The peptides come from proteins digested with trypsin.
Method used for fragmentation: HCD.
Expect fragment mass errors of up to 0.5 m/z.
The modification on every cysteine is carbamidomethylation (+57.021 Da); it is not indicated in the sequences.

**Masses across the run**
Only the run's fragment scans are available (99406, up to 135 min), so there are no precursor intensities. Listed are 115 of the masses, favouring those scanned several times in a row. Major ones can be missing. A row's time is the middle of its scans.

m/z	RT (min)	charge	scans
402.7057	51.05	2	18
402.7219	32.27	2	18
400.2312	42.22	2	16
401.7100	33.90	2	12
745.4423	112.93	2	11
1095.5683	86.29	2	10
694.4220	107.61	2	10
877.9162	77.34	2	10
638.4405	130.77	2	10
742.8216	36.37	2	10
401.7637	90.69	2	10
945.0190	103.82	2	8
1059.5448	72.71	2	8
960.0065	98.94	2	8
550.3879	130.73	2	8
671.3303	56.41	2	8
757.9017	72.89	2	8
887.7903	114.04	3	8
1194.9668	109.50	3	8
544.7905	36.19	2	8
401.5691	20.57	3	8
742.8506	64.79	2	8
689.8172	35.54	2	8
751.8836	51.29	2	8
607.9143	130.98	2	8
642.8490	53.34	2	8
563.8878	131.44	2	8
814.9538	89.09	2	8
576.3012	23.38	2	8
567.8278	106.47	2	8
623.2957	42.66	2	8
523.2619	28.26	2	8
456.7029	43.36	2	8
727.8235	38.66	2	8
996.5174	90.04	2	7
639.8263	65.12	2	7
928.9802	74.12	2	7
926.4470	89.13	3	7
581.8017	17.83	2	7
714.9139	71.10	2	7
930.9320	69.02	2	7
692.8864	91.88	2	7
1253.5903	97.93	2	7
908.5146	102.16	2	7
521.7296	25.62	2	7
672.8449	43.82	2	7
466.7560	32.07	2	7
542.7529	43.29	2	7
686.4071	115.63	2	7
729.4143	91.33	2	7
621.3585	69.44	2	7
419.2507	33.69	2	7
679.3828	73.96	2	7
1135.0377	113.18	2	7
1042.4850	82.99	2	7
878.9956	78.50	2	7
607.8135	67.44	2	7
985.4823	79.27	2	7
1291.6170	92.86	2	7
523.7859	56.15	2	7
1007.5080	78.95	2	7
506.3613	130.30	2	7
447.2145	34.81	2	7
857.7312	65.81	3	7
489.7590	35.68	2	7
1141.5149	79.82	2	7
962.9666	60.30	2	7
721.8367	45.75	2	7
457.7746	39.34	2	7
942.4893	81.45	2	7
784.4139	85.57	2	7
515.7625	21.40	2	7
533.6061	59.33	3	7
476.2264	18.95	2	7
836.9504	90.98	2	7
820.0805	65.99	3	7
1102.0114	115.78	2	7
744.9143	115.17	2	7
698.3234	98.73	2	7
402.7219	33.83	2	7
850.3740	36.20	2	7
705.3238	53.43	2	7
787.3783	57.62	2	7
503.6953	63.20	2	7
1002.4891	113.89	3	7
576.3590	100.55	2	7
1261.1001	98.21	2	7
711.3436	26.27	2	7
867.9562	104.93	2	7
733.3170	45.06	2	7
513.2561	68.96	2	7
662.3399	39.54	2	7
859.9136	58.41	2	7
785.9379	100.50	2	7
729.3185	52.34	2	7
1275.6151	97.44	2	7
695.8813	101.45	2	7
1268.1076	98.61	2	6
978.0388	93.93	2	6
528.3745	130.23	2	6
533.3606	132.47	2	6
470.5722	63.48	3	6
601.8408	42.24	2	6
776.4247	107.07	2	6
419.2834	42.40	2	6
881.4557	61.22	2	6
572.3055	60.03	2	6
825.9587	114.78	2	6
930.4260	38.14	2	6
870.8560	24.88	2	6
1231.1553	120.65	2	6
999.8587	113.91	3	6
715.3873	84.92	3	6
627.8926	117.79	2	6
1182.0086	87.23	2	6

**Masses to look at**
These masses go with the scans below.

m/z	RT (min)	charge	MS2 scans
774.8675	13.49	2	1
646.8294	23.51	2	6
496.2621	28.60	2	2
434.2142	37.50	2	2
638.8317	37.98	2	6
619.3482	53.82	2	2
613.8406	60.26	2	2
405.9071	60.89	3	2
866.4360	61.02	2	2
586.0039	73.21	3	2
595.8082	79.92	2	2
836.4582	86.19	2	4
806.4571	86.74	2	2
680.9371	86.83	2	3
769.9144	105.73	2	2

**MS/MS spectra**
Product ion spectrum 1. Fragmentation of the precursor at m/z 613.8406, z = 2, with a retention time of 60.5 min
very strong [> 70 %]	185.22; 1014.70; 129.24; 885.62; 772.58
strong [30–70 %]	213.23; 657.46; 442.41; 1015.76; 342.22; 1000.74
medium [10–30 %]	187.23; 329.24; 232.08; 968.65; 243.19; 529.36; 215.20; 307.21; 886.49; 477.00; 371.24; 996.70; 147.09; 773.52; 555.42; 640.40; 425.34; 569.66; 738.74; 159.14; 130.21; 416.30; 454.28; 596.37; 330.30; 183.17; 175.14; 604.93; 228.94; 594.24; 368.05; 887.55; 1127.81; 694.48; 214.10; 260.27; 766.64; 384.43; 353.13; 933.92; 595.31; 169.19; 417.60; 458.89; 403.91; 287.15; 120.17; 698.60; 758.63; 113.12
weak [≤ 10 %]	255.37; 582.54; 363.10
Ion assignments:
mz,ion
175.14,y1 +R
232.08,y2 +G
442.41,y4 +PI
529.36,y5 +S
657.46,y6 +Q
329.24,y6++
772.58,y7 +D
885.62,y8 +I
1014.70,y9 +E
1127.81,y10 +I
213.23,b2 +VI
342.22,b3 +E
698.60,b6 +IDQ
215.20,y2-NH3
425.34,y4-NH3
640.40,y6-NH3
185.22,a2
604.93,precursor-H2O++
773.52,y7 M+1
886.49,y8 M+1
1015.76,y9 M+1
Peptide call: VIEIDQSPIGR
Est. probability: 0.99
Other possibilities: none in contention

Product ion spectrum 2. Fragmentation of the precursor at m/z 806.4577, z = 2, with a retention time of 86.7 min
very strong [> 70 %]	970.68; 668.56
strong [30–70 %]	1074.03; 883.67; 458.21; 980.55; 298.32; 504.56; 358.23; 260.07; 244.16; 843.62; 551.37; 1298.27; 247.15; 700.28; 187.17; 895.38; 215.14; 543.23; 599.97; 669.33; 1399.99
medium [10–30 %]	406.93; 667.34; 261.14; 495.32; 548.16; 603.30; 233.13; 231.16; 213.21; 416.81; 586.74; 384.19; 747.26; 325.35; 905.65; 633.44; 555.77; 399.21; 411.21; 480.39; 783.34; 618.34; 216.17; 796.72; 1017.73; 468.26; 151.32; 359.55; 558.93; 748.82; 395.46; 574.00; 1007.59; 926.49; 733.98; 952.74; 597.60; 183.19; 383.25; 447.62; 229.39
Ion assignments:
mz,ion
458.21,y4
668.56,y6 +PL
796.72,y8 +GA
883.67,y9 +S
970.68,y10 +S
599.97,y12++ +DL
1399.99,y15 +GSG
213.21,b2 +VL
952.74,y10-H2O
926.49,b11-H2O
Peptide call: VLGSGDLSSGAPLAVLR
Est. probability: 0.90
Other possibilities: none in contention

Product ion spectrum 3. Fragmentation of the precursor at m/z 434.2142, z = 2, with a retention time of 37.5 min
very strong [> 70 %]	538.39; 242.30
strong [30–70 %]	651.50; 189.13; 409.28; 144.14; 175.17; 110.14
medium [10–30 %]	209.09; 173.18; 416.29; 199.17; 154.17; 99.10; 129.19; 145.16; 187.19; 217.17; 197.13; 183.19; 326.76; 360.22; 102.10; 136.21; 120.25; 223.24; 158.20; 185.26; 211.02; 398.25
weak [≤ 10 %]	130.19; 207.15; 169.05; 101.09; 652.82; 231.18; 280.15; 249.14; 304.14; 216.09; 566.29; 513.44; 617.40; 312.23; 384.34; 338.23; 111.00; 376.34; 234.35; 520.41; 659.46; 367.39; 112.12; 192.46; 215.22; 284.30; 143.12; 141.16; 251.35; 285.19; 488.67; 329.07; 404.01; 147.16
Ion assignments:
mz,ion
175.17,y1 +R
338.23,y2 +Y
409.28,y3 +A
538.39,y4 +E
651.50,y5 +L
217.17,b2 +DT
158.20,y1-NH3
520.41,y4-H2O
199.17,b2-H2O
312.23,b3-H2O
189.13,a2
136.21,immonium Y
Peptide call: DTLEAYR
Est. probability: 0.99
Other possibilities: none in contention

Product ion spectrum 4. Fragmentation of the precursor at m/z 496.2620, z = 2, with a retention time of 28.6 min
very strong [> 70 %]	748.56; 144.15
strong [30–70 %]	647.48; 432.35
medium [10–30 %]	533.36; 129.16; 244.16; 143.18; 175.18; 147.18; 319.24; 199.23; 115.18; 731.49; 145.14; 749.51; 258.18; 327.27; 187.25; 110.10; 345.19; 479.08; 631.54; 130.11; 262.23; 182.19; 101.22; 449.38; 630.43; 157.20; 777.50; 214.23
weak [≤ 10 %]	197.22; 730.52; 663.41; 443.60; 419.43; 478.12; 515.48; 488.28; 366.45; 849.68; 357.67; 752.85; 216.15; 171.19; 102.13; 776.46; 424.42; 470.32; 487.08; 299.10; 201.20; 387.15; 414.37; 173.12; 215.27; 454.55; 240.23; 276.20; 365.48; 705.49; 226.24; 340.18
Ion assignments:
mz,ion
175.18,y1 +R
319.24,y3 +SG
432.35,y4 +L
533.36,y5 +T
647.48,y6 +N
748.56,y7 +T
424.42,y8++ +V
145.14,b2 +SG
244.16,b3 +V
345.19,b4 +T
157.20,y1-H2O
214.23,y2-H2O
414.37,y4-H2O
630.43,y6-NH3
226.24,b3-H2O
327.27,b4-H2O
216.15,a3
749.51,y7 M+1
Peptide call: SGVTNTLSGR
Est. probability: 0.99
Other possibilities: none in contention

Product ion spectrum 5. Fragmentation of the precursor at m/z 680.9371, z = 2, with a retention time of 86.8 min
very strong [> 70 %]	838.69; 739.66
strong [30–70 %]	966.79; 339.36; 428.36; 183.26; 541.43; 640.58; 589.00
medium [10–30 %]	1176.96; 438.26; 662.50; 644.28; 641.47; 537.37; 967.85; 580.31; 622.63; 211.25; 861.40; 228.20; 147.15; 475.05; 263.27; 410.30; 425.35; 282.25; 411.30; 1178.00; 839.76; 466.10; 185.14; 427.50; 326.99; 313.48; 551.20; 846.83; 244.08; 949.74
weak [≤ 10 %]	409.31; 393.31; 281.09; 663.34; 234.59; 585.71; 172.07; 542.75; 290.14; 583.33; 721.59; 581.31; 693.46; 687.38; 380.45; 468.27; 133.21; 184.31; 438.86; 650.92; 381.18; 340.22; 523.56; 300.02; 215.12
Ion assignments:
mz,ion
428.36,y4
541.43,y5 +I
640.58,y6 +V
739.66,y7 +V
838.69,y8 +V
966.79,y9 +Q
1176.96,y11 +PI
589.00,y11++
185.14,b2 +IA
282.25,b3 +P
622.63,b6 +IQV
721.59,b7 +V
215.12,y2-NH3
949.74,y9-NH3
641.47,y6 M+1
839.76,y8 M+1
967.85,y9 M+1
1178.00,y11 M+1
Peptide call: IAPIQVVVIPVGR
Est. probability: 0.99
Other possibilities: none in contention

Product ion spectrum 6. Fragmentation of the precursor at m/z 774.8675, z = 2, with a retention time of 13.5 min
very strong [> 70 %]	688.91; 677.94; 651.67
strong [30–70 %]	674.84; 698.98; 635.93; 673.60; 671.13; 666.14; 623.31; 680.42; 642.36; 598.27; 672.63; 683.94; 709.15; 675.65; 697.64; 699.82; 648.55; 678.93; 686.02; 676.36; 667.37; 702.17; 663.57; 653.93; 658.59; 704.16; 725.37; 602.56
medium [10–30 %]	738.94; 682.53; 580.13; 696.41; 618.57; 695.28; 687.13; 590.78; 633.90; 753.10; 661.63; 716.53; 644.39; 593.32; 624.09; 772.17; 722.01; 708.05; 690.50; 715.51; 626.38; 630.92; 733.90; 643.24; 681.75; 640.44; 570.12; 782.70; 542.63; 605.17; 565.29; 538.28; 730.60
Ion assignments: no assignments
Peptide call: unidentified

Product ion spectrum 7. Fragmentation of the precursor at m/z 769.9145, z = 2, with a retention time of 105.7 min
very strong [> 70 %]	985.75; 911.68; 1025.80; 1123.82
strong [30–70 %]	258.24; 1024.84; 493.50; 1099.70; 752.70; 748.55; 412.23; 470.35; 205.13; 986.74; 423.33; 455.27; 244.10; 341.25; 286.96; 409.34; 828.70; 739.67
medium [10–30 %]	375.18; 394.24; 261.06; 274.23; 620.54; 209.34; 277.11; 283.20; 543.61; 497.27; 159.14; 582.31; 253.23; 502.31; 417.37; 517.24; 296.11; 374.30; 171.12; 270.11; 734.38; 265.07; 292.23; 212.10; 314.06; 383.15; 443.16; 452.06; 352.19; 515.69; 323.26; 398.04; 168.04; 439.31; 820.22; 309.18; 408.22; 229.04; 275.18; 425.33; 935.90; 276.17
Ion assignments:
mz,ion
374.30,y4
620.54,y6 +FV
748.55,y7 +Q
911.68,y8 +Y
1024.84,y9 +I
1123.82,y10 +V
159.14,b2 +GT
Peptide call: GTAGEVIYQFVGGLK
Est. probability: 0.99
Other possibilities: none in contention

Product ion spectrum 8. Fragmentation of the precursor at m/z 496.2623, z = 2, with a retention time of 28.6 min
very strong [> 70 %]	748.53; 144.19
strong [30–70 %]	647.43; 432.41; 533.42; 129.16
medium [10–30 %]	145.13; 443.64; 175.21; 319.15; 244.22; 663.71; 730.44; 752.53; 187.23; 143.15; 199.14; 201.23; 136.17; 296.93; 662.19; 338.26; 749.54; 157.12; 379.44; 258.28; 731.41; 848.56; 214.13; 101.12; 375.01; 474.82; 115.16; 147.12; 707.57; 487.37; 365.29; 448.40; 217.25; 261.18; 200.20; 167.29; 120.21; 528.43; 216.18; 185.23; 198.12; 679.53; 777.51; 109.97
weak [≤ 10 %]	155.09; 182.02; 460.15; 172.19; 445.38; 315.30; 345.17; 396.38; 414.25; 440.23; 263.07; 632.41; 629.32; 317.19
The same precursor as scan 4 and at about the same time. Shared peaks include scan 4's b3, b4, y1, y3, y4, y5, y6 and y7.
Ion assignments:
mz,ion
175.21,y1 +R
319.15,y3 +SG
432.41,y4 +L
533.42,y5 +T
647.43,y6 +N
748.53,y7 +T
375.01,y7++
145.13,b2 +SG
244.22,b3 +V
345.17,b4 +T
730.44,y7-H2O
216.18,a3
487.37,precursor-H2O++
749.54,y7 M+1
Peptide call: SGVTNTLSGR
Est. probability: 0.99
Other possibilities: none in contention

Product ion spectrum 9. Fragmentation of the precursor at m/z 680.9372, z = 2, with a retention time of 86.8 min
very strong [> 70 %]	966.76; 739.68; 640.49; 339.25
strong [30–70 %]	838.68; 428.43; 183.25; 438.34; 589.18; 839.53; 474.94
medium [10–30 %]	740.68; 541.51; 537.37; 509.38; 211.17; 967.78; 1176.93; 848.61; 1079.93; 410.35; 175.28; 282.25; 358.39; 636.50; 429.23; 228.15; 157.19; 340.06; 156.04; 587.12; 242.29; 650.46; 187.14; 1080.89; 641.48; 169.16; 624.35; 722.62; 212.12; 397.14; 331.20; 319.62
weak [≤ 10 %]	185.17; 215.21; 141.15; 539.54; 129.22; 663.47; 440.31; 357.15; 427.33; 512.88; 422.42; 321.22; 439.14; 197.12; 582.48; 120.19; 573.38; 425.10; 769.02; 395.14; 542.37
Same precursor as scan 5 and at about the same time. The peaks in common include that scan's y4, y5, y6, y7, y8, y9, y11 and y11++.
Ion assignments:
mz,ion
175.28,y1 +R
428.43,y4 +PVG
541.51,y5 +I
640.49,y6 +V
739.68,y7 +V
838.68,y8 +V
966.76,y9 +Q
1079.93,y10 +I
1176.93,y11 +P
589.18,y11++
185.17,b2 +IA
282.25,b3 +P
215.21,y2-NH3
410.35,y4-H2O
722.62,y7-NH3
157.19,a2 or y1-H2O
542.37,y5 M+1
641.48,y6 M+1
740.68,y7 M+1
839.53,y8 M+1
967.78,y9 M+1
1080.89,y10 M+1
Peptide call: IAPIQVVVIPVGR
Est. probability: 0.99
Other possibilities: none in contention

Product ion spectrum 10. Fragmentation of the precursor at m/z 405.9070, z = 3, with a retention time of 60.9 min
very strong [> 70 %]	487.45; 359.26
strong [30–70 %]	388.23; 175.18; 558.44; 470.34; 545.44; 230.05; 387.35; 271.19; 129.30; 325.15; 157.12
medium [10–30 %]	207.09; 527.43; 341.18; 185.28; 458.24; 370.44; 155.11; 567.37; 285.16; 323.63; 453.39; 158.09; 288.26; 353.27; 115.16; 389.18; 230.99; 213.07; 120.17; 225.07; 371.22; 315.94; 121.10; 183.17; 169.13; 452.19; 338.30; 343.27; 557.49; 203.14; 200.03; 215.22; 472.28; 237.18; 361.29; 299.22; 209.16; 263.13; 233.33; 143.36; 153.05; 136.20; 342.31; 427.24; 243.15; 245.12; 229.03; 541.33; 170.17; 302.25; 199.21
Ion assignments:
mz,ion
175.18,y1 +R
288.26,y2 +L
359.26,y3 +A
487.45,y4 +Q
558.44,y5 +A
343.27,b3 +TKL
458.24,b4 +D
545.44,b5 +S
157.12,y1-H2O
230.05,b2 or b4++
Peptide call: TKLDSLAQALR
Est. probability: 0.99
Other possibilities: none in contention

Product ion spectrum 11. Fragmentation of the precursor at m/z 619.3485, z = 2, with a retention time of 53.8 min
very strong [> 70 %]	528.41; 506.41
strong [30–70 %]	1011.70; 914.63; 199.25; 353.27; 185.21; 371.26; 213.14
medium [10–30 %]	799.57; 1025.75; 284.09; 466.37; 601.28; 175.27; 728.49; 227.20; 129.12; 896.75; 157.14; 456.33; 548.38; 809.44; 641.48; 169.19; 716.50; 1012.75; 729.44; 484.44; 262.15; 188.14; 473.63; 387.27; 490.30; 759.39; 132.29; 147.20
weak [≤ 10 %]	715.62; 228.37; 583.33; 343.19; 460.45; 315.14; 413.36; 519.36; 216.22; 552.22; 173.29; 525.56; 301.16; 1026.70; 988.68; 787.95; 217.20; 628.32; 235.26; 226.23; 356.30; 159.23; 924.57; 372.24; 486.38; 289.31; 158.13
Ion assignments:
mz,ion
175.27,y1 +R
528.41,y5
641.48,y6 +L
728.49,y7 +S
799.57,y8 +A
914.63,y9 +D
1011.70,y10 +P
506.41,y10++
227.20,b2 +LI
157.14,y1-H2O
413.36,y4-H2O
199.25,a2
1012.75,y10 M+1
Peptide call: LIPDASLPAGQR
Est. probability: 0.99
Other possibilities: none in contention

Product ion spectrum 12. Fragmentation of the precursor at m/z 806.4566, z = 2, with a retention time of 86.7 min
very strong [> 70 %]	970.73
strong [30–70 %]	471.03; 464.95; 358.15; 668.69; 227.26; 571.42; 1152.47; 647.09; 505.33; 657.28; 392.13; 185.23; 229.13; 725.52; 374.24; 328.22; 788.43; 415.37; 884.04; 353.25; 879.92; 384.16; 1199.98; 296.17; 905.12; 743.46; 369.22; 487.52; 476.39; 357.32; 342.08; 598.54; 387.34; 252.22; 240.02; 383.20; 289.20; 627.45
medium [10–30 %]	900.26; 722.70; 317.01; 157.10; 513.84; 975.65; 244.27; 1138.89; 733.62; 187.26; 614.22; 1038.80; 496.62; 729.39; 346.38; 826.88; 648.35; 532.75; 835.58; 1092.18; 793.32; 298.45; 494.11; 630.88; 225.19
Ion assignments:
mz,ion
387.34,y3 +VLR
571.42,y5 +LA
668.69,y6 +P
970.73,y10
357.32,b4
729.39,b8
157.10,y1-H2O
722.70,y7-NH3
252.22,b3-H2O
185.23,a2
Peptide call: VLGSGDLSSGAPLAVLR
Est. probability: 0.90
Other possibilities: none in contention

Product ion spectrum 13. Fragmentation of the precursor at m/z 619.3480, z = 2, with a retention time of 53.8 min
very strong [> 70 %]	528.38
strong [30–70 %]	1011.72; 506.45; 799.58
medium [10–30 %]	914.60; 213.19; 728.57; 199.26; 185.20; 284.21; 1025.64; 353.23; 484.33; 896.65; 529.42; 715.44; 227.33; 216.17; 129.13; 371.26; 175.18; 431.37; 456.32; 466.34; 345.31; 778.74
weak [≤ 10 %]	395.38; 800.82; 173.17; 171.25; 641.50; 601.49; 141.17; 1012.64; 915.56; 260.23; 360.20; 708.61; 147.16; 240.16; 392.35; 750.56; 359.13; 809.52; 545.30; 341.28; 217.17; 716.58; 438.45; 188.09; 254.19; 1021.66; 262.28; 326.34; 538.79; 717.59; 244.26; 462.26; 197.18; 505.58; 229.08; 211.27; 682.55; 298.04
Same precursor as scan 11 and at about the same time. Shared peaks include that scan's y1, y5, y6, y7, y8, y9, y10 and y10++.
Ion assignments:
mz,ion
175.18,y1 +R
360.20,y3 +GQ
431.37,y4 +A
528.38,y5 +P
641.50,y6 +L
728.57,y7 +S
799.58,y8 +A
914.60,y9 +D
1011.72,y10 +P
506.45,y10++
227.33,b2 +LI
199.26,a2
682.55,a7
529.42,y5 M+1
915.56,y9 M+1
1012.64,y10 M+1
Peptide call: LIPDASLPAGQR
Est. probability: 0.99
Other possibilities: none in contention

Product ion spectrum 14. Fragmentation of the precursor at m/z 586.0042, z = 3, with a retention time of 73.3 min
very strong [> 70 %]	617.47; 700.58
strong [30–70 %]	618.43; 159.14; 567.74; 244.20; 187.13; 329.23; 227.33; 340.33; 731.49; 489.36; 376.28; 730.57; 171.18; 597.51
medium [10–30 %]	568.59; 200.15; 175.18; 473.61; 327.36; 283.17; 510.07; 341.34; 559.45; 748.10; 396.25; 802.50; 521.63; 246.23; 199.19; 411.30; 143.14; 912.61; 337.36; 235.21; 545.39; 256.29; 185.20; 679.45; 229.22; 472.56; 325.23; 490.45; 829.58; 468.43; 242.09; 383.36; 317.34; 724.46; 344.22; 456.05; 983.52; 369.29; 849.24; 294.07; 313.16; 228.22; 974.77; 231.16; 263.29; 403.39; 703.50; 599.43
Ion assignments:
mz,ion
175.18,y1 +R
246.23,y2 +A
317.34,y3 +A
974.77,y9
700.58,y14++
187.13,b2 +SV
244.20,b3 +G
229.22,y2-NH3
159.14,a2
Peptide call: SVGLPGLGTLSVKETAAR
Est. probability: 0.90
Other possibilities: none in contention

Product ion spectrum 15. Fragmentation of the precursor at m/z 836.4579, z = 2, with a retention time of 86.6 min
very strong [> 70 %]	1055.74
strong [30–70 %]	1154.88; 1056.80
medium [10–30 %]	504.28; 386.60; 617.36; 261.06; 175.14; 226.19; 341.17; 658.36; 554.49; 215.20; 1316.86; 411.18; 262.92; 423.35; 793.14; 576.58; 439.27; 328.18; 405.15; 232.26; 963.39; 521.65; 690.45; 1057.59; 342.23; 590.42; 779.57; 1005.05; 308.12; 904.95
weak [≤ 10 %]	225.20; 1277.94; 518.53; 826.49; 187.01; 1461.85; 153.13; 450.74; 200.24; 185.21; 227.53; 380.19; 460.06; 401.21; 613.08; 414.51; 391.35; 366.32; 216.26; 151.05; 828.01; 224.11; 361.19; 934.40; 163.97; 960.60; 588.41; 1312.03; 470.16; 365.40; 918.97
Ion assignments:
mz,ion
175.14,y1 +R
232.26,y2 +G
361.19,y3 +E
1055.74,y10
1154.88,y11 +V
1461.85,y14 +GSY
518.53,b5
617.36,b6 +V
1312.03,b13
215.20,y2-NH3
1056.80,y10 M+1
Peptide call: LPGSYVPVSANLLEGR
Est. probability: 0.90
Other possibilities: none in contention

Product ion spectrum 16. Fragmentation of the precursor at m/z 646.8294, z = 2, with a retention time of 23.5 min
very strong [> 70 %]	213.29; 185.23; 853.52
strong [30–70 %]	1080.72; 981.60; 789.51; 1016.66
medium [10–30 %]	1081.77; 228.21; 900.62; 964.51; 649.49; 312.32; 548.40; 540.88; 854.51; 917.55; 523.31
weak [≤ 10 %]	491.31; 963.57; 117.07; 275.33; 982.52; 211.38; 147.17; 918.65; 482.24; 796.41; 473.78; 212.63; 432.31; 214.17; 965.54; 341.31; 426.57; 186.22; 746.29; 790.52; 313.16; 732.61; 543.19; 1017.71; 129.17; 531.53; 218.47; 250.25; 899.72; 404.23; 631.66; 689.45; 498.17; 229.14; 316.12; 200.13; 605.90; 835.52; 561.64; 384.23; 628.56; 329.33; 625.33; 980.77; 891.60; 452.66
Ion assignments:
mz,ion
147.17,y1 +K
275.33,y3 +GA
404.23,y4 +E
548.40,y6 +GS
649.49,y7 +T
796.41,y8 +M[Oxidation]
853.52,y9 +G
981.60,y10 +Q
1080.72,y11 +V
540.88,y11++
213.29,b2 +VI
312.32,b3 +V
835.52,y9-H2O
963.57,y10-H2O
964.51,y10-NH3
185.23,a2
491.31,y5 or y10++
854.51,y9 M+1
965.54,y10-NH3 M+1
982.52,y10 M+1
1081.77,y11 M+1
Peptide call: VIVQGM[Oxidation]TGSEGAK
Est. probability: 0.99
Other possibilities: none in contention

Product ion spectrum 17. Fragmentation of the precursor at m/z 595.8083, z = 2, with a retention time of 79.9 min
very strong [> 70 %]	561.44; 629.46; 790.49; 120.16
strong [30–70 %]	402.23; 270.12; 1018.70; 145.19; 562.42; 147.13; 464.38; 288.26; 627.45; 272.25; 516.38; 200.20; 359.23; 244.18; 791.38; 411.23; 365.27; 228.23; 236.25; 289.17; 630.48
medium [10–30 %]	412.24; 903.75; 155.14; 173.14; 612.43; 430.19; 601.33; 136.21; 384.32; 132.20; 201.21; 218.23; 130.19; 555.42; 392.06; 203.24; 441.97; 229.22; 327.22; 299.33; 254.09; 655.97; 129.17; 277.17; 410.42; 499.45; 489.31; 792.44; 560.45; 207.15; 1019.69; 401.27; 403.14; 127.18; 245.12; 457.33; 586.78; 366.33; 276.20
Ion assignments:
mz,ion
147.13,y1 +K
218.23,y2 +A
365.27,y3 +F
464.38,y4 +V
627.45,y5 +Y
790.49,y6 +Y
1018.70,y8 +DL
560.45,y9++ +T
173.14,b2 +AT
288.26,b3 +D
401.27,b4 +L
129.17,y1-H2O
130.19,y1-NH3
200.20,y2-H2O
155.14,b2-H2O
270.12,b3-H2O
145.19,a2
586.78,precursor-H2O++
120.16,immonium F
136.21,immonium Y
791.38,y6 M+1
1019.69,y8 M+1
Peptide call: ATDLYYVFAK
Est. probability: 0.99
Other possibilities: none in contention

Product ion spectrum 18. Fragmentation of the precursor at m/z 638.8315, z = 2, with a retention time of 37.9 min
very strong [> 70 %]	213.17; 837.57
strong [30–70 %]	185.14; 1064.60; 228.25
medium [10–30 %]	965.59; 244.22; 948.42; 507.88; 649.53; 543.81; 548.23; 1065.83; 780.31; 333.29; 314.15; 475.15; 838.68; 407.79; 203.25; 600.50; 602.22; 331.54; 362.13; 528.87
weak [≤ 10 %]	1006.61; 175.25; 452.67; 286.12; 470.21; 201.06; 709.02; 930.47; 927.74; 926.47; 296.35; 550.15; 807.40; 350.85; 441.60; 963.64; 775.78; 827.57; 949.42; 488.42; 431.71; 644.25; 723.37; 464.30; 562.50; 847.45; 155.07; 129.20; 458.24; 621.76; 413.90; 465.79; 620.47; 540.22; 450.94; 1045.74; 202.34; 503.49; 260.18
Compared with scan 16, the neutral mass is about 16.00 Da lighter. The peaks in common include that scan's b2, y6 and y7. Moved by the same mass: that scan's y8 to 780.31, y9 to 837.57, y10 to 965.59, y11 to 1064.60.
Ion assignments:
mz,ion
548.23,y6
649.53,y7 +T
780.31,y8 +M
837.57,y9 +G
965.59,y10 +Q
1064.60,y11 +V
213.17,b2 +VI
129.20,y1-H2O
948.42,y10-NH3
185.14,a2
838.68,y9 M+1
949.42,y10-NH3 M+1
Peptide call: VIVQGMTGSEGAK
Est. probability: 0.99
Other possibilities: none in contention

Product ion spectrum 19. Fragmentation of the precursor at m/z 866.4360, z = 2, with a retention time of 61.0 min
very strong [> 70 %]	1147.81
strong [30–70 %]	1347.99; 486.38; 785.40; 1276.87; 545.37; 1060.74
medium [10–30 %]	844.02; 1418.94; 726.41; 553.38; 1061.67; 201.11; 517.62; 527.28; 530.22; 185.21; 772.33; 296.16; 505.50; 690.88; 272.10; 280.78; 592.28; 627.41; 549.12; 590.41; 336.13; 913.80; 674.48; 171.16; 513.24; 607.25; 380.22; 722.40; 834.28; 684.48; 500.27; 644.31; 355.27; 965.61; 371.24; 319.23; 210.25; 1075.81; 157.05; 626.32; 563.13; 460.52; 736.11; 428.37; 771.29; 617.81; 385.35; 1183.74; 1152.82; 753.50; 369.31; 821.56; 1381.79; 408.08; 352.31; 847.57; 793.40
Ion assignments:
mz,ion
486.38,y4
785.40,y7 +GNQ
913.80,y8 +Q
1060.74,y9 +F
1147.81,y10 +S
1276.87,y11 +E
1347.99,y12 +A
674.48,y12++
1418.94,y13 +A
201.11,b2 +EA
385.35,b4 +IA
428.37,a5
1061.67,y9 M+1
Peptide call: EAIAAESFQGNQPTLR
Est. probability: 0.99
Other possibilities: none in contention

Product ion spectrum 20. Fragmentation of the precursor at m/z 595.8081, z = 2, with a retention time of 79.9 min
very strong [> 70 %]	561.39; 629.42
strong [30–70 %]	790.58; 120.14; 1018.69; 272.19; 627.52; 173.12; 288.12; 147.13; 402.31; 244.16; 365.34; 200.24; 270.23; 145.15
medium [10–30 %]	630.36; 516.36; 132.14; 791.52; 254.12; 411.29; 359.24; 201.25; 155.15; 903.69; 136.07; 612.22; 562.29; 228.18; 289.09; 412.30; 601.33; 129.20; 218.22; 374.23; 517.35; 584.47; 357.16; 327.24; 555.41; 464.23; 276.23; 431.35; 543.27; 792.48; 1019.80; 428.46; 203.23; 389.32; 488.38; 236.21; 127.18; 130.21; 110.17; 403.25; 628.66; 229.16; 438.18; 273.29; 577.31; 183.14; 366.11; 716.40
The same precursor as scan 17 and at about the same time. The peaks in common include that scan's b3, y1, y2, y3, y4, y5, y6 and y8.
Ion assignments:
mz,ion
147.13,y1 +K
218.22,y2 +A
365.34,y3 +F
464.23,y4 +V
627.52,y5 +Y
790.58,y6 +Y
903.69,y7 +L
1018.69,y8 +D
173.12,b2 +AT
288.12,b3 +D
129.20,y1-H2O
200.24,y2-H2O
155.15,b2-H2O
270.23,b3-H2O
145.15,a2
120.14,immonium F
136.07,immonium Y
628.66,y5 M+1
791.52,y6 M+1
1019.80,y8 M+1
Peptide call: ATDLYYVFAK
Est. probability: 0.99
Other possibilities: none in contention

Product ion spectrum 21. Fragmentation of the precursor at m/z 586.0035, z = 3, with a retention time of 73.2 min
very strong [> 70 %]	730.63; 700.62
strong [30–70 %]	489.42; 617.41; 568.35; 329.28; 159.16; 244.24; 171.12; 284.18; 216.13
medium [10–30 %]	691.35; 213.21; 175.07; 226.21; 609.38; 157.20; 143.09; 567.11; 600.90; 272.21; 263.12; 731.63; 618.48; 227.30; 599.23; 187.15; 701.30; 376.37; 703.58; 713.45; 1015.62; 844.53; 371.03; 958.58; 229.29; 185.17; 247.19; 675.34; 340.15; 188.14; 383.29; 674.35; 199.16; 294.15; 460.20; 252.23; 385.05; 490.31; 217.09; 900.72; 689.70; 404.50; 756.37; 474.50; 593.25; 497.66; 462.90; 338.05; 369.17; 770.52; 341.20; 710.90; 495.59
Same precursor as scan 14 and at about the same time. Recurring here: scan 14's b2, b3, y1 and y14++.
Ion assignments:
mz,ion
175.07,y1 +R
675.34,y6
567.11,y11++
700.62,y14++ +PGL
187.15,b2 +SV
244.24,b3 +G
157.20,y1-H2O
226.21,b3-H2O
159.16,a2
216.13,a3
756.37,y7-H2O or b16++
Peptide call: SVGLPGLGTLSVKETAAR
Est. probability: 0.90
Other possibilities: none in contention

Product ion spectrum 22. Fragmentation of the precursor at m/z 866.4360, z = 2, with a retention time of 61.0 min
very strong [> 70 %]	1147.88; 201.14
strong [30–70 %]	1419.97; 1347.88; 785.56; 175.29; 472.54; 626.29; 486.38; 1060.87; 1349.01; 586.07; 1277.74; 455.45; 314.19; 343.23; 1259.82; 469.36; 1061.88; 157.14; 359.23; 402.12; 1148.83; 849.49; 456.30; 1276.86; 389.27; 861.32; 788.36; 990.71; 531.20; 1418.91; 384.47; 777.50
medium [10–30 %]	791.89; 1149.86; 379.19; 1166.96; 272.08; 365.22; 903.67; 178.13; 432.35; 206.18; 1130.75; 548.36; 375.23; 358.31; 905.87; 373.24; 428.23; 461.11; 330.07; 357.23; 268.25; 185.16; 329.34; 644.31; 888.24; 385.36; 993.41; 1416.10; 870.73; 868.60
The same precursor as scan 19 and at about the same time. Shared peaks include scan 19's b2, y4, y7, y9, y10, y11, y12 and y13.
Ion assignments:
mz,ion
175.29,y1 +R
389.27,y3 +TL
486.38,y4 +P
785.56,y7 +GNQ
1060.87,y9 +FQ
531.20,y9++
1147.88,y10 +S
1276.86,y11 +E
1347.88,y12 +A
1418.91,y13 +A
201.14,b2 +EA
314.19,b3 +I
157.14,y1-H2O
1130.75,y10-NH3
357.23,a4
428.23,a5
644.31,a7
1061.88,y9 M+1
1148.83,y10 M+1
1349.01,y12 M+1
Peptide call: EAIAAESFQGNQPTLR
Est. probability: 0.99
Other possibilities: none in contention

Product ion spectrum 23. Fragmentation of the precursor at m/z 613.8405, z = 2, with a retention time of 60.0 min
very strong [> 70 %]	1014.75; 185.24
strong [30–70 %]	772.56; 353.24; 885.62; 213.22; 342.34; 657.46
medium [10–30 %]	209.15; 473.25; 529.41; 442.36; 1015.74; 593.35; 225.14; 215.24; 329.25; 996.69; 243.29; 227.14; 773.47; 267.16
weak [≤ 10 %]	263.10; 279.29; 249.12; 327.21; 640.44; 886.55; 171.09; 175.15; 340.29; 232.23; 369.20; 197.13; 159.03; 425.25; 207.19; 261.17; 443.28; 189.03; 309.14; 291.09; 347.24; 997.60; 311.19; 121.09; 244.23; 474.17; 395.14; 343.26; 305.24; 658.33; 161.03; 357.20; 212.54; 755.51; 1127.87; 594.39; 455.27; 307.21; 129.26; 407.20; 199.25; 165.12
Same precursor as scan 1. Shared peaks include that scan's y2, y4, y5, y6, y6++, y7, y8 and y9.
Ion assignments:
mz,ion
175.15,y1 +R
232.23,y2 +G
442.36,y4 +PI
529.41,y5 +S
657.46,y6 +Q
329.25,y6++
772.56,y7 +D
885.62,y8 +I
1014.75,y9 +E
213.22,b2 +VI
342.34,b3 +E
455.27,b4 +I
215.24,y2-NH3
640.44,y6-NH3
755.51,y7-NH3
996.69,y9-H2O
185.24,a2
443.28,y4 M+1
658.33,y6 M+1
773.47,y7 M+1
886.55,y8 M+1
1015.74,y9 M+1
Peptide call: VIEIDQSPIGR
Est. probability: 0.99
Other possibilities: none in contention

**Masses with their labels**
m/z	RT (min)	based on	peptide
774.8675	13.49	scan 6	unknown
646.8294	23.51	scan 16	VIVQGM[Oxidation]TGSEGAK
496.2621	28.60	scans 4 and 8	SGVTNTLSGR
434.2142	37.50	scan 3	DTLEAYR
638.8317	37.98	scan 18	VIVQGMTGSEGAK
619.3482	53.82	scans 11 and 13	LIPDASLPAGQR
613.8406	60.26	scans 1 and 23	VIEIDQSPIGR
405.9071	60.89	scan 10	TKLDSLAQALR
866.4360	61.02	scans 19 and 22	EAIAAESFQGNQPTLR
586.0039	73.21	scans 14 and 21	SVGLPGLGTLSVKETAAR
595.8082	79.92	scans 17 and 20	ATDLYYVFAK
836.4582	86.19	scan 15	LPGSYVPVSANLLEGR
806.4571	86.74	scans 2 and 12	VLGSGDLSSGAPLAVLR
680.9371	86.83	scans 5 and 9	IAPIQVVVIPVGR
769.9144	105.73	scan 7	GTAGEVIYQFVGGLK